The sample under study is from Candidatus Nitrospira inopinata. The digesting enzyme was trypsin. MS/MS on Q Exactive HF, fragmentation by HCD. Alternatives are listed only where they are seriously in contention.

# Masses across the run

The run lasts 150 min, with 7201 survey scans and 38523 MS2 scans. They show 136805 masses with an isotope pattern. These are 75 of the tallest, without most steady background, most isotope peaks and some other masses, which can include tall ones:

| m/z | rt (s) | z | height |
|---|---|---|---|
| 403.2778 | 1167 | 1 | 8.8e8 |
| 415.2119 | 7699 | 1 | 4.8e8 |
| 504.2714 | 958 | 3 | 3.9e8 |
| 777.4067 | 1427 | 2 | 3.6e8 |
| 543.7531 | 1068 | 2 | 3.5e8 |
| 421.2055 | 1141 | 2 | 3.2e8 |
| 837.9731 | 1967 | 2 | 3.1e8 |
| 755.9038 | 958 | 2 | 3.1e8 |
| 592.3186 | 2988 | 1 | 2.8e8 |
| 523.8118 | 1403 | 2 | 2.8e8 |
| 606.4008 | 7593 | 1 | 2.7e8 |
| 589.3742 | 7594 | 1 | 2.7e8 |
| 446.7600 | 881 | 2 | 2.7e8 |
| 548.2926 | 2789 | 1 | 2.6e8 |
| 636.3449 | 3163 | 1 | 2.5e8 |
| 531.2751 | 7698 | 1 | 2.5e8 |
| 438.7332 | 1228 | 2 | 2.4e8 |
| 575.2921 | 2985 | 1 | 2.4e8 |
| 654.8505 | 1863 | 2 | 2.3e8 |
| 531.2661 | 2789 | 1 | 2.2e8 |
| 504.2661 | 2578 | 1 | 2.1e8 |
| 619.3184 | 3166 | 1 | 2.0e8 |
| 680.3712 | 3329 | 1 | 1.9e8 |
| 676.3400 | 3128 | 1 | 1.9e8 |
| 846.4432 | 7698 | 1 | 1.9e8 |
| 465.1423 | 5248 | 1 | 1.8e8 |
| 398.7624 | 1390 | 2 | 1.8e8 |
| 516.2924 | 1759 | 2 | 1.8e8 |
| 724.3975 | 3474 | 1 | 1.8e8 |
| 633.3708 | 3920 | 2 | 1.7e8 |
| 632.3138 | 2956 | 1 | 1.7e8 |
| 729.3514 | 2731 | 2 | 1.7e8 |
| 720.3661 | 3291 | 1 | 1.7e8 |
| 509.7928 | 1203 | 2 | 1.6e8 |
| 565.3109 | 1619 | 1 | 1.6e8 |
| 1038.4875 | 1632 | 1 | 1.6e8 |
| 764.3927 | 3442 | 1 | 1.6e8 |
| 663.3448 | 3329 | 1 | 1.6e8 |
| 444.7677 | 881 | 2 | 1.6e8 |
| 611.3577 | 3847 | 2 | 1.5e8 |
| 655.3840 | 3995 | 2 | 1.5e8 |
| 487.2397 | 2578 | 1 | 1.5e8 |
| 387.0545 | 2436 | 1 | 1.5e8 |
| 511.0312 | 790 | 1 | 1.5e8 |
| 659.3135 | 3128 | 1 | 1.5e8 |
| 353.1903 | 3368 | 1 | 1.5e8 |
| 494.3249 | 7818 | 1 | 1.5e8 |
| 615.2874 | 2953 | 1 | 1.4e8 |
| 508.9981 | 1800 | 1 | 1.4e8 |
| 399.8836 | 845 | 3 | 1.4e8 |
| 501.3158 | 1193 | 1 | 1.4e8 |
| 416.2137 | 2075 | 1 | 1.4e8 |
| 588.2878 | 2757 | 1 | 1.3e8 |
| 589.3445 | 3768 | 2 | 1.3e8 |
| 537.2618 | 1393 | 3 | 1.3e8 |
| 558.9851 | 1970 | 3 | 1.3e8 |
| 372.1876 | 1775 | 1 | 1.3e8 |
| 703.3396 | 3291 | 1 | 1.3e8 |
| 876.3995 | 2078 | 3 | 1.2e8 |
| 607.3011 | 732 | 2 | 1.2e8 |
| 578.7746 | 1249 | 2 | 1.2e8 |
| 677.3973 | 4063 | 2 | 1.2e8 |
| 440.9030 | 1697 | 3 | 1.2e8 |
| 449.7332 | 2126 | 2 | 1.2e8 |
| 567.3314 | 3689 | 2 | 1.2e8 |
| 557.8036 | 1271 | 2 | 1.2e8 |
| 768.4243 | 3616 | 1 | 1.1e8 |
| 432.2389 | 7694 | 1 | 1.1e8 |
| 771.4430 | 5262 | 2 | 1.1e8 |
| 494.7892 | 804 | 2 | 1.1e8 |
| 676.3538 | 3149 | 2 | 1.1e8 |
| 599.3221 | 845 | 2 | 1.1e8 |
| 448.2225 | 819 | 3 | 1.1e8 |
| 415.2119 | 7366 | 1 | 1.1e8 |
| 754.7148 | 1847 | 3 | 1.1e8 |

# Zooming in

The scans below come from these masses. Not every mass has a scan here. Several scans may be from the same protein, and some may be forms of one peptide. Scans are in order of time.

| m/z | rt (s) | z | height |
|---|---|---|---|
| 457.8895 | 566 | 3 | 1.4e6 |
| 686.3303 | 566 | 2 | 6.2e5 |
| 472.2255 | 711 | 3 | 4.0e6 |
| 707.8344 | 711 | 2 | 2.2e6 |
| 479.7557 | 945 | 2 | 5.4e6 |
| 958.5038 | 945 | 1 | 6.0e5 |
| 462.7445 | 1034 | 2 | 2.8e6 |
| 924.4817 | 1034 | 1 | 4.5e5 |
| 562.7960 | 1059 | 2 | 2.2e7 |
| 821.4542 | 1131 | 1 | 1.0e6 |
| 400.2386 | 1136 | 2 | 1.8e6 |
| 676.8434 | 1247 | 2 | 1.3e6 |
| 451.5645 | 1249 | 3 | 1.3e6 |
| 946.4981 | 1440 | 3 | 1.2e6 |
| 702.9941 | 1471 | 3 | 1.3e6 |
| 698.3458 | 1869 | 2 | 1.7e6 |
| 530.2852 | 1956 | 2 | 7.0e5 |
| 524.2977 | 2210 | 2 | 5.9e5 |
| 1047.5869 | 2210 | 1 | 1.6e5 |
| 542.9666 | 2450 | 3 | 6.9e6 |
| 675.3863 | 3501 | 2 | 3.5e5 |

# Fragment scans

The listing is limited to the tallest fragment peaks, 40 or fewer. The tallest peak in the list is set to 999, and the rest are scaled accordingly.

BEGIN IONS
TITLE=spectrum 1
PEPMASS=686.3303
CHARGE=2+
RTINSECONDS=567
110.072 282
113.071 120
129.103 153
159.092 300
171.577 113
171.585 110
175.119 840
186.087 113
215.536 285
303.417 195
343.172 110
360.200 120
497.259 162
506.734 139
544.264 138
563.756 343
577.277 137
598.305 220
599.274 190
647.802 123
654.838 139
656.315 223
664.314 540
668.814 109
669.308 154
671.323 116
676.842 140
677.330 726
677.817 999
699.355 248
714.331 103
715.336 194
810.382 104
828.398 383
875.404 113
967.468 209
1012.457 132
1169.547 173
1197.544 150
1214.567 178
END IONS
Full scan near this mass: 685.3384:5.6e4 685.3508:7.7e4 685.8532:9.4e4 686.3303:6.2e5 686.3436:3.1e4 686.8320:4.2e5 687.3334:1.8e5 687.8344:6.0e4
Peptide: GGSWRETTHNAR - 99%
Source protein: Sulfatase-modifying factor enzyme-like domain-containing protein (NITINOP_3342, A0A0S4KYG3, Candidatus Nitrospira)
Fragment matches: 175.119 = y1; 360.200 = y3; 497.259 = y4; 598.305 = y5; 699.355 = y6; 828.398 = y7; 544.264 = b5; 875.404 = b8; 1012.457 = b9; 506.734 = b9^2+; 563.756 = b10^2+; 1197.544 = b11; 599.274 = b11^2+; 343.172 = y3-17; 810.382 = y7-18; 967.468 = y8-17; 577.277 = y9-17^2+; 1169.547 = a11; 677.330 = p-18^2+; 677.817 = p-17^2+; 186.087 = int. NA; 110.072 = imm(H); 159.092 = imm(W)

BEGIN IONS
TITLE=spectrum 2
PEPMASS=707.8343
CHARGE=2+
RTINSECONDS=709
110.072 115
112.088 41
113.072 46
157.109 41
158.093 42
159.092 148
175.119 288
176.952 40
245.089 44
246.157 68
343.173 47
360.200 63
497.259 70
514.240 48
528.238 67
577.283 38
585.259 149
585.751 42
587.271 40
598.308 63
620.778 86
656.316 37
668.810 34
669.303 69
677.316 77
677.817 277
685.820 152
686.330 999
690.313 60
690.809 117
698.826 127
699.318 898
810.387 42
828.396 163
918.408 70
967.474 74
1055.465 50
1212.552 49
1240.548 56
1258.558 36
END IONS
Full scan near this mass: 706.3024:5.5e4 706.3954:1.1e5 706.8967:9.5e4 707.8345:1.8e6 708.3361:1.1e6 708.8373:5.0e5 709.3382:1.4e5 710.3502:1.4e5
Compared with scan 1, this peptide measures about 43.01 Da heavier. Recurring here: scan 1's y1, y3, y4, y5 and y7. Shifted by that mass, divided by the ion's charge: scan 1's b5 to 587.271, b8 to 918.408, b9 to 1055.465, b9^2+ to 528.238, b10^2+ to 585.259.
Peptide: (carb)-GGSWRETTHNAR - 70%
Source protein: Sulfatase-modifying factor enzyme-like domain-containing protein (NITINOP_3342, A0A0S4KYG3, Candidatus Nitrospira), if the peptide is right
Fragment matches: 175.119 = y1; 246.157 = y2; 360.200 = y3; 497.259 = y4; 598.308 = y5; 828.396 = y7; 245.089 = b3; 587.271 = b5; 918.408 = b8; 1055.465 = b9; 528.238 = b9^2+; 585.259 = b10^2+; 1240.548 = b11; 620.778 = b11^2+; 157.109 = y1-18; 158.093 = y1-17; 343.173 = y3-17; 810.387 = y7-18; 967.474 = y8-17; 577.283 = y9-17^2+; 1212.552 = a11; 698.826 = p-18^2+; 699.318 = p-17^2+; 110.072 = imm(H); 112.088 = imm(R-17); 159.092 = imm(W)

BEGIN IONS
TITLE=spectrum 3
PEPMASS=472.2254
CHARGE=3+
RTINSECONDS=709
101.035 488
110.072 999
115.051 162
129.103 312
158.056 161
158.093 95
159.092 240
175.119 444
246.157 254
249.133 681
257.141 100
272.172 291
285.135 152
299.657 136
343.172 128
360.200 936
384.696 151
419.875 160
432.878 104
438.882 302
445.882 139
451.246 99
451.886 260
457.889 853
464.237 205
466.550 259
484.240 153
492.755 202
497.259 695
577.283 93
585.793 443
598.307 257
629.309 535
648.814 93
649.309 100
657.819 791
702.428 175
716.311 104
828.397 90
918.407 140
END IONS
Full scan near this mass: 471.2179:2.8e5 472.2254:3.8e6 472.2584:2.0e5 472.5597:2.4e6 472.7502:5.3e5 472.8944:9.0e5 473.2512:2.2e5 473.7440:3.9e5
Compared with scan 1, this peptide measures about 43.01 Da heavier. Recurring here: that scan's y1, y3, y4, y5 and y7. Moved by the same mass: that scan's b8 to 918.407.
Peptide: (carb)-GGSWRETTHNAR - 90%
Source protein: Sulfatase-modifying factor enzyme-like domain-containing protein (NITINOP_3342, A0A0S4KYG3, Candidatus Nitrospira)
Fragment matches: 175.119 = y1; 246.157 = y2; 360.200 = y3; 497.259 = y4; 249.133 = y4^2+; 598.307 = y5; 299.657 = y5^2+; 828.397 = y7; 492.755 = y8^2+; 585.793 = y9^2+; 629.309 = y10^2+; 419.875 = y10^3+; 657.819 = y11^2+; 438.882 = y11^3+; 101.035 = b1; 158.056 = b2; 716.311 = b6; 918.407 = b8; 158.093 = y1-17; 343.172 = y3-17; 484.240 = y8-17^2+; 577.283 = y9-17^2+; 648.814 = y11-18^2+; 649.309 = y11-17^2+; 285.135 = b5-18^2+; 466.550 = p-17^3+; 110.072 = imm(H); 159.092 = imm(W)

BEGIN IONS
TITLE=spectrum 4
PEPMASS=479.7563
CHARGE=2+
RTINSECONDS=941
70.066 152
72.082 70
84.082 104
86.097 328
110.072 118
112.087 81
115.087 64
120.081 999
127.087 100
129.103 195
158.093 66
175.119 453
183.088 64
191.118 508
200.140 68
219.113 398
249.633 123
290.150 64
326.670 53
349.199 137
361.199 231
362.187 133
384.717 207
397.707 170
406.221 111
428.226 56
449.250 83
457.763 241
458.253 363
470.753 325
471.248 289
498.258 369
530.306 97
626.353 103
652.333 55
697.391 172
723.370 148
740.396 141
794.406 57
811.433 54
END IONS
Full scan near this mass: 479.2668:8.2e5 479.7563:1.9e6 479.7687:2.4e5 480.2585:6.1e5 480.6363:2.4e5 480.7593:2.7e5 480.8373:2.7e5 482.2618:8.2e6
Peptide: FAAK(carb)HWR - 85%
Source protein: Sulfatase-modifying factor enzyme-like domain-containing protein (NITINOP_3342, A0A0S4KYG3, Candidatus Nitrospira)
Fragment matches: 175.119 = y1; 361.199 = y2; 498.258 = y3; 740.396 = y5; 811.433 = y6; 406.221 = y6^2+; 219.113 = b2; 290.150 = b3; 158.093 = y1-17; 652.333 = y4-17; 326.670 = y4-17^2+; 723.370 = y5-17; 362.187 = y5-17^2+; 794.406 = y6-17; 397.707 = y6-17^2+; 191.118 = a2; 470.753 = p-18^2+; 110.072 = imm(H); 112.087 = imm(R-17); 120.081 = imm(F)

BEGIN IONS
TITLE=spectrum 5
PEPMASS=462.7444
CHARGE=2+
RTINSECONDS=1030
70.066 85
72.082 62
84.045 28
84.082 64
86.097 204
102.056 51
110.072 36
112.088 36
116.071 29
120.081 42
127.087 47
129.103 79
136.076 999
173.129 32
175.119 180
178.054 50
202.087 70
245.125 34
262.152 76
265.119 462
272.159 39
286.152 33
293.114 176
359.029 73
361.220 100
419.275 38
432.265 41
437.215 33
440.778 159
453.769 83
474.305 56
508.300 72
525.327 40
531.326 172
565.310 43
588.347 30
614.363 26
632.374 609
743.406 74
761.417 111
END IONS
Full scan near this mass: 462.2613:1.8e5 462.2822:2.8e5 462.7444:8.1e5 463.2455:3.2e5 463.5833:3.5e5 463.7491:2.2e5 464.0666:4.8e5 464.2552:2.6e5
Peptide: YETGLVSR - 99%
Source protein: Putative Cytochrome-b5 reductase (NITINOP_2221, A0A0S4KV26, Candidatus Nitrospira)
Fragment matches: 175.119 = y1; 262.152 = y2; 361.220 = y3; 474.305 = y4; 531.326 = y5; 632.374 = y6; 761.417 = y7; 293.114 = b2; 245.125 = y2-17; 614.363 = y6-18; 743.406 = y7-18; 265.119 = a2; 272.159 = int. TGL; 72.082 = imm(V); 84.045 = imm(E-18); 86.097 = imm(L/I); 102.056 = imm(E); 112.088 = imm(R-17); 136.076 = imm(Y)

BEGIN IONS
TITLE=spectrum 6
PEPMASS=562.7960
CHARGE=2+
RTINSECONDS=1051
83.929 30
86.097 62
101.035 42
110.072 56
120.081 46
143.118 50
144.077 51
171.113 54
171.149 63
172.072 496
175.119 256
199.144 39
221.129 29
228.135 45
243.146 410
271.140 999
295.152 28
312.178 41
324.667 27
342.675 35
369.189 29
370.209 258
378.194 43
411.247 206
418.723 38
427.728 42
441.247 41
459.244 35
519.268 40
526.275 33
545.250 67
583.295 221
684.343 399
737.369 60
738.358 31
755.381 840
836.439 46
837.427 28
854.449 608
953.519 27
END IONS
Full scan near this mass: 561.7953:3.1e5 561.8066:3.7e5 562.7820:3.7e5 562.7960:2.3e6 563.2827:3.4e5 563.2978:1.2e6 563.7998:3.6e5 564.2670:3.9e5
Peptide: (carb)-GAVVATGDVHR - 90%
Source protein: 2,3-Bisphosphoglycerate-independent phosphoglycerate mutase (apgM, A0A0S4KPQ3, Candidatus Nitrospira)
Fragment matches: 175.119 = y1; 312.178 = y2; 411.247 = y3; 526.275 = y4; 583.295 = y5; 684.343 = y6; 342.675 = y6^2+; 755.381 = y7; 378.194 = y7^2+; 854.449 = y8; 427.728 = y8^2+; 953.519 = y9; 101.035 = b1; 172.072 = b2; 271.140 = b3; 370.209 = b4; 441.247 = b5; 295.152 = y2-17; 737.369 = y7-18; 738.358 = y7-17; 369.189 = y7-18^2+; 836.439 = y8-18; 837.427 = y8-17; 418.723 = y8-18^2+; 144.077 = a2; 243.146 = a3; 143.118 = int. AV-28; 171.113 = int. AV; 171.149 = int. VV-28; 199.144 = int. VV; 110.072 = imm(H)

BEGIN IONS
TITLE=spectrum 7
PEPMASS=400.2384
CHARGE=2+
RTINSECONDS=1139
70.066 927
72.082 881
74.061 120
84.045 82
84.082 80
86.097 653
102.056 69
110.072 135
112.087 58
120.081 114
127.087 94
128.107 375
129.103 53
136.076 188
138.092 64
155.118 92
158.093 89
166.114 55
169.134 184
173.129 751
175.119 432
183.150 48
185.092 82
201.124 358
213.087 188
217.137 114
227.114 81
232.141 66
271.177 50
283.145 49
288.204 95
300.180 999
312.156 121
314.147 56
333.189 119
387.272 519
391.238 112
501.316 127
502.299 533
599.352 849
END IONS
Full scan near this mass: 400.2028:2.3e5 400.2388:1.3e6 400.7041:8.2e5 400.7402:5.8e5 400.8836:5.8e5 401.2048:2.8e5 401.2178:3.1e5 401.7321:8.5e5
Peptide: VTPDVLR - 85%
Source protein: Putative Cytochrome-b5 reductase (NITINOP_2221, A0A0S4KV26, Candidatus Nitrospira)
Fragment matches: 175.119 = y1; 288.204 = y2; 387.272 = y3; 502.299 = y4; 599.352 = y5; 300.180 = y5^2+; 201.124 = b2; 158.093 = y1-17; 271.177 = y2-17; 173.129 = a2; 185.092 = int. PD-28; 213.087 = int. PD; 312.156 = int. PDV; 70.066 = imm(P); 72.082 = imm(V); 74.061 = imm(T); 86.097 = imm(L/I); 112.087 = imm(R-17)

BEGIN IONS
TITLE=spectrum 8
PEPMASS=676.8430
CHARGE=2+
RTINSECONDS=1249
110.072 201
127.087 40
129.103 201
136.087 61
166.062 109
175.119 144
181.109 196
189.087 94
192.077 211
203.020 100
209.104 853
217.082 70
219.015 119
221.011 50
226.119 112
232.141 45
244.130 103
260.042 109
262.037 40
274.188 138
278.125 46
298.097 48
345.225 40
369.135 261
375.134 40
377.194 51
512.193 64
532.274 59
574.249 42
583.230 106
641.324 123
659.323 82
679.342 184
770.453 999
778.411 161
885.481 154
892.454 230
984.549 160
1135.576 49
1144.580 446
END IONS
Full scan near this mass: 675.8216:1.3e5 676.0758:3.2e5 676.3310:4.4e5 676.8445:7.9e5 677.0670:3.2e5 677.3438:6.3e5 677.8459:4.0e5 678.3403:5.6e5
Peptide: AHC(cam)VDPQTVLGR - 99%
Source protein: 2,3-Bisphosphoglycerate-independent phosphoglycerate mutase (apgM, A0A0S4KPQ3, Candidatus Nitrospira)
Fragment matches: 175.119 = y1; 232.141 = y2; 345.225 = y3; 770.453 = y7; 885.481 = y8; 984.549 = y9; 1144.580 = y10; 641.324 = y11^2+; 209.104 = b2; 369.135 = b3; 583.230 = b5; 181.109 = a2; 226.119 = int. PQ; 298.097 = int. HC(cam); 375.134 = int. C(cam)VD; 512.193 = int. HC(cam)VD; 110.072 = imm(H)

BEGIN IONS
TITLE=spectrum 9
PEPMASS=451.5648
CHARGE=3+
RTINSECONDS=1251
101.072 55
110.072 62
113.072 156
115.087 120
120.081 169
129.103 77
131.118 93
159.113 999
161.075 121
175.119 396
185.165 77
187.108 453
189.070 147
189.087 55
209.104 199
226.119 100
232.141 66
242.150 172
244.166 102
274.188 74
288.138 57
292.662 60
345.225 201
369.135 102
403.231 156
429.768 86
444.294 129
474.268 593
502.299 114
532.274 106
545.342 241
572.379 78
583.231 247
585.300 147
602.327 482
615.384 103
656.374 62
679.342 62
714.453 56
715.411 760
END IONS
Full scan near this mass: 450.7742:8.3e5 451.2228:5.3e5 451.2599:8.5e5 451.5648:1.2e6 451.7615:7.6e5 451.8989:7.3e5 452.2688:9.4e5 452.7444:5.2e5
Same neutral mass as scan 8, at another charge and at about the same time. Recurring here: scan 8's b2, b3, b5, y1, y2 and y3.
Peptide: AHC(cam)VDPQTVLGR - 99%
Source protein: 2,3-Bisphosphoglycerate-independent phosphoglycerate mutase (apgM, A0A0S4KPQ3, Candidatus Nitrospira)
Fragment matches: 175.119 = y1; 232.141 = y2; 345.225 = y3; 444.294 = y4; 545.342 = y5; 209.104 = b2; 369.135 = b3; 583.231 = b5; 656.374 = y6-17; 101.072 = imm(Q); 110.072 = imm(H)
Further peaks fit a co-eluting peptide: SVLQAVER, charge 2, m/z 451.26; its peaks: 187.108 = b2; 403.231 = y3; 474.268 = y4; 602.327 = y5; 715.411 = y6

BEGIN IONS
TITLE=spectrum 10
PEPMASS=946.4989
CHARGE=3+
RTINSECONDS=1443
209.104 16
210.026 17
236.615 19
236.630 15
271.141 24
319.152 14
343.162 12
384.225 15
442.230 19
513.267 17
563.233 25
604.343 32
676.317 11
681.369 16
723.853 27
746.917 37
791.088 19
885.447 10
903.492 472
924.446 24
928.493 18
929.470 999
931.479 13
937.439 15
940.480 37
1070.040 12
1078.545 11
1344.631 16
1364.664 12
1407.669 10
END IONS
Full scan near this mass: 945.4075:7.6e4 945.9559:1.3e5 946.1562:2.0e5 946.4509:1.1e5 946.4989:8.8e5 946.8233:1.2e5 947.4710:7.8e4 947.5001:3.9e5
Peptide: GGHVDRIVHEEDIQRAELTPPPNTR at M+1 - 60%
Source protein: Depupylase (dop, A0A0S4L0N7, Candidatus Nitrospira), if the peptide is right
Fragment matches: 681.369 = y6; 746.917 = y13^2+; 1344.631 = b12; 1078.545 = b19^2+; 1070.040 = b19-17^2+; 940.480 = p-17^3+

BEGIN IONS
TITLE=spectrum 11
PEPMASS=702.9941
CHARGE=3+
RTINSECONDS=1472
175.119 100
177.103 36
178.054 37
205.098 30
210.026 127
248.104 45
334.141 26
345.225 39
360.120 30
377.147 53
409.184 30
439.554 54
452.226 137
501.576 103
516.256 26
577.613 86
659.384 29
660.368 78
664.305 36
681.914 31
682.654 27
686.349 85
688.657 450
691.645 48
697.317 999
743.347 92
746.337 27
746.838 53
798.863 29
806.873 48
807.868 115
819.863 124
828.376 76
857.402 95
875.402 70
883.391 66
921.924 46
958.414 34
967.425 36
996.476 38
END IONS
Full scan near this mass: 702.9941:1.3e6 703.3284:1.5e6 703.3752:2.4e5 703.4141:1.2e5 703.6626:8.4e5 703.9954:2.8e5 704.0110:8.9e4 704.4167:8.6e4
Peptide: (carb)-GFEVEGERERPNPDYNR - 35%
Source protein: Depupylase (dop, A0A0S4L0N7, Candidatus Nitrospira), if the peptide is right
Fragment matches: 175.119 = y1; 452.226 = y3; 664.305 = y5; 875.402 = y7; 516.256 = y8^2+; 577.613 = y14^3+; 248.104 = b2; 377.147 = b3; 828.376 = b14^2+; 743.347 = y12-17^2+; 807.868 = y13-17^2+; 921.924 = y15-17^2+; 819.863 = b14-17^2+; 958.414 = b16-17^2+; 697.317 = p-17^3+

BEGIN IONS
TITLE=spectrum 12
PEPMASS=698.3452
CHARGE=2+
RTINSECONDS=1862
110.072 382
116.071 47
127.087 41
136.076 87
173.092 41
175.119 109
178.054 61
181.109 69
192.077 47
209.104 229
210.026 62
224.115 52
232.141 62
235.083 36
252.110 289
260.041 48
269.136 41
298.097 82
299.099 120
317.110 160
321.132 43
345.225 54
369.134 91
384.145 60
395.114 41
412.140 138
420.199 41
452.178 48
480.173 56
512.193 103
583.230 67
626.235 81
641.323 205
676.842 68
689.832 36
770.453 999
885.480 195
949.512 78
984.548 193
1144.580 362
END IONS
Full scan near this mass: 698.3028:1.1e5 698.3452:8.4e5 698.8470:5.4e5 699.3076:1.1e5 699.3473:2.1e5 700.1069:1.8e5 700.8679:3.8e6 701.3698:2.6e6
Compared with scan 9, this peptide measures about 43.00 Da heavier. Recurring here: that scan's y1, y2 and y3. Moved by the same mass: scan 9's b2 to 252.110, b3 to 412.140, b5 to 626.235.
Peptide: (carb)-AHC(cam)VDPQTVLGR - 85%
Source protein: 2,3-Bisphosphoglycerate-independent phosphoglycerate mutase (apgM, A0A0S4KPQ3, Candidatus Nitrospira)
Fragment matches: 175.119 = y1; 232.141 = y2; 345.225 = y3; 770.453 = y7; 885.480 = y8; 984.548 = y9; 1144.580 = y10; 641.323 = y11^2+; 252.110 = b2; 412.140 = b3; 626.235 = b5; 224.115 = a2; 384.145 = a3; 689.832 = p-17^2+; 298.097 = int. HC(cam); 512.193 = int. HC(cam)VD; 110.072 = imm(H)

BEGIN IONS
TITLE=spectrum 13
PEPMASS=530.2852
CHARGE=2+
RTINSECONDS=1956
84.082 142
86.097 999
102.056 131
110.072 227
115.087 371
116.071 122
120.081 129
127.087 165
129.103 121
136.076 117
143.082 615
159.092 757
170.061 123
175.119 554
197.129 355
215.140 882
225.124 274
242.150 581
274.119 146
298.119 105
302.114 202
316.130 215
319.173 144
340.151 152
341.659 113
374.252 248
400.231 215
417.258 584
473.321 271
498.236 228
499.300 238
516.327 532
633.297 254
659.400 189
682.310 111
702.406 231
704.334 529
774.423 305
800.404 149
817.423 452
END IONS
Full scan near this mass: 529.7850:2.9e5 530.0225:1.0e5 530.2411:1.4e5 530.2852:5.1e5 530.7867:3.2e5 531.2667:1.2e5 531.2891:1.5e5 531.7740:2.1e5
Peptide: ELDWVAK(carb)R - 90%
Source protein: Depupylase (dop, A0A0S4L0N7, Candidatus Nitrospira)
Fragment matches: 175.119 = y1; 417.258 = y3; 516.327 = y4; 702.406 = y5; 400.231 = y3-17; 499.300 = y4-17; 800.404 = y6-17; 225.124 = b2-18; 340.151 = b3-18; 102.056 = a1; 215.140 = a2; 274.119 = int. DW-28; 302.114 = int. DW; 86.097 = imm(L/I); 159.092 = imm(W)

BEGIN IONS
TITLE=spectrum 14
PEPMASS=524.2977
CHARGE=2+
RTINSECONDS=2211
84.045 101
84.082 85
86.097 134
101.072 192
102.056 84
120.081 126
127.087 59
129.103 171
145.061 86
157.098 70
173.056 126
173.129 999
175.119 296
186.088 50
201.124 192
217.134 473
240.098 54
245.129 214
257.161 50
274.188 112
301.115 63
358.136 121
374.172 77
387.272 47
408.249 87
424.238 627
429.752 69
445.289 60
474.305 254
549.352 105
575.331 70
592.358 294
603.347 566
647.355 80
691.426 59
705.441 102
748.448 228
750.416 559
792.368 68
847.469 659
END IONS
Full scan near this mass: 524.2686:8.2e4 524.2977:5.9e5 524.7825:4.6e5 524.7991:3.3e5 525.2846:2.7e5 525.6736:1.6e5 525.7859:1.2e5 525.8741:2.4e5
Peptide: TVPFESIVR - 99%
Source protein: Depupylase (dop, A0A0S4L0N7, Candidatus Nitrospira)
Fragment matches: 175.119 = y1; 274.188 = y2; 387.272 = y3; 474.305 = y4; 603.347 = y5; 750.416 = y6; 847.469 = y7; 424.238 = y7^2+; 201.124 = b2; 257.161 = y2-17; 173.129 = a2; 217.134 = int. PF-28; 245.129 = int. PF; 374.172 = int. PFE; 84.045 = imm(E-18); 86.097 = imm(L/I); 102.056 = imm(E); 120.081 = imm(F)

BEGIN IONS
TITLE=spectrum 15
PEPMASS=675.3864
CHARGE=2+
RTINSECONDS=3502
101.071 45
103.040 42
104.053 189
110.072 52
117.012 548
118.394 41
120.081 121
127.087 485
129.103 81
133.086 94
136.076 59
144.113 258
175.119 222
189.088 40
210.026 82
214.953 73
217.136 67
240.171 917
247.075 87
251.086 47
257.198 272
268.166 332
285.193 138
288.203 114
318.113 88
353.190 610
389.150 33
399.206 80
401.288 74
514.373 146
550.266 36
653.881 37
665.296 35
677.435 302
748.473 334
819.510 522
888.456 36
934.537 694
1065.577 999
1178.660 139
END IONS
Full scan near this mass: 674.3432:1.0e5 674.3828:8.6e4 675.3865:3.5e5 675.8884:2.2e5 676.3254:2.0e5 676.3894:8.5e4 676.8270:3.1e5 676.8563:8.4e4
Peptide: K(carb)LMDAAYLILR - 85%
Source protein: 2,3-Bisphosphoglycerate-independent phosphoglycerate mutase (apgM, A0A0S4KPQ3, Candidatus Nitrospira)
Fragment matches: 175.119 = y1; 288.203 = y2; 401.288 = y3; 514.373 = y4; 677.435 = y5; 748.473 = y6; 819.510 = y7; 934.537 = y8; 1065.577 = y9; 1178.660 = y10; 285.193 = b2; 268.166 = b2-17; 399.206 = b3-17; 144.113 = a1; 257.198 = a2; 247.075 = int. MD; 318.113 = int. MDA; 389.150 = int. MDAA; 104.053 = imm(M); 136.076 = imm(Y)

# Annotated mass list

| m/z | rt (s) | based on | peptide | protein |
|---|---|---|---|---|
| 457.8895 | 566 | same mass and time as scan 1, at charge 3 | GGSWRETTHNAR | Sulfatase-modifying factor enzyme-like domain-containing protein (A0A0S4KYG3) |
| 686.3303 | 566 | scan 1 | GGSWRETTHNAR | Sulfatase-modifying factor enzyme-like domain-containing protein (A0A0S4KYG3) |
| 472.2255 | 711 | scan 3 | (carb)-GGSWRETTHNAR | Sulfatase-modifying factor enzyme-like domain-containing protein (A0A0S4KYG3) |
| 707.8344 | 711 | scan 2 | (carb)-GGSWRETTHNAR (uncertain) | Sulfatase-modifying factor enzyme-like domain-containing protein (A0A0S4KYG3), if the peptide is right |
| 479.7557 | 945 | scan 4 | FAAK(carb)HWR | Sulfatase-modifying factor enzyme-like domain-containing protein (A0A0S4KYG3) |
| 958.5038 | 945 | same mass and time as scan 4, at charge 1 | FAAK(carb)HWR | Sulfatase-modifying factor enzyme-like domain-containing protein (A0A0S4KYG3) |
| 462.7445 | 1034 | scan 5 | YETGLVSR | Putative Cytochrome-b5 reductase (A0A0S4KV26) |
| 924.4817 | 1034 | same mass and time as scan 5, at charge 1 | YETGLVSR | Putative Cytochrome-b5 reductase (A0A0S4KV26) |
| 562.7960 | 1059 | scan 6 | (carb)-GAVVATGDVHR | apgM |
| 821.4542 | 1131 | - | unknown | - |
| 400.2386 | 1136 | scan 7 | VTPDVLR | Putative Cytochrome-b5 reductase (A0A0S4KV26) |
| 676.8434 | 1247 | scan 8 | AHC(cam)VDPQTVLGR | apgM |
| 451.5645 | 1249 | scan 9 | AHC(cam)VDPQTVLGR | apgM |
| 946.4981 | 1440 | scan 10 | GGHVDRIVHEEDIQRAELTPPPNTR at M+1 (uncertain) | dop, if the peptide is right |
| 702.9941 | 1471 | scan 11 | (carb)-GFEVEGERERPNPDYNR (only a guess) | dop, if the peptide is right |
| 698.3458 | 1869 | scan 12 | (carb)-AHC(cam)VDPQTVLGR | apgM |
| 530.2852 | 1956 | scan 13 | ELDWVAK(carb)R | dop |
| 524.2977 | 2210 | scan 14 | TVPFESIVR | dop |
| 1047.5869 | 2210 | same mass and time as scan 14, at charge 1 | TVPFESIVR | dop |
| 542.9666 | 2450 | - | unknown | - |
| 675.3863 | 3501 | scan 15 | K(carb)LMDAAYLILR | apgM |

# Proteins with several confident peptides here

- Scans 1, 3 and 4: 2 peptides of Sulfatase-modifying factor enzyme-like domain-containing protein (NITINOP_3342, A0A0S4KYG3, Candidatus Nitrospira). These scans cover residues 261-272 and 277-283 of its 306 residues. Scan 2 may belong here too.
- Scans 5 and 7: 2 peptides of Putative Cytochrome-b5 reductase (NITINOP_2221, A0A0S4KV26, Candidatus Nitrospira). These scans cover residues 82-89 and 195-201 of its 242 residues.
- Scans 6, 8, 9, 12 and 15: 3 peptides of 2,3-Bisphosphoglycerate-independent phosphoglycerate mutase (apgM, A0A0S4KPQ3, Candidatus Nitrospira). These scans cover residues 171-182, 199-209 and 250-260 of its 402 residues.
- Scans 13 and 14: 2 peptides of Depupylase (dop, A0A0S4L0N7, Candidatus Nitrospira). These scans cover residues 165-173 and 359-366 of its 499 residues. Scans 10 and 11 may belong here too.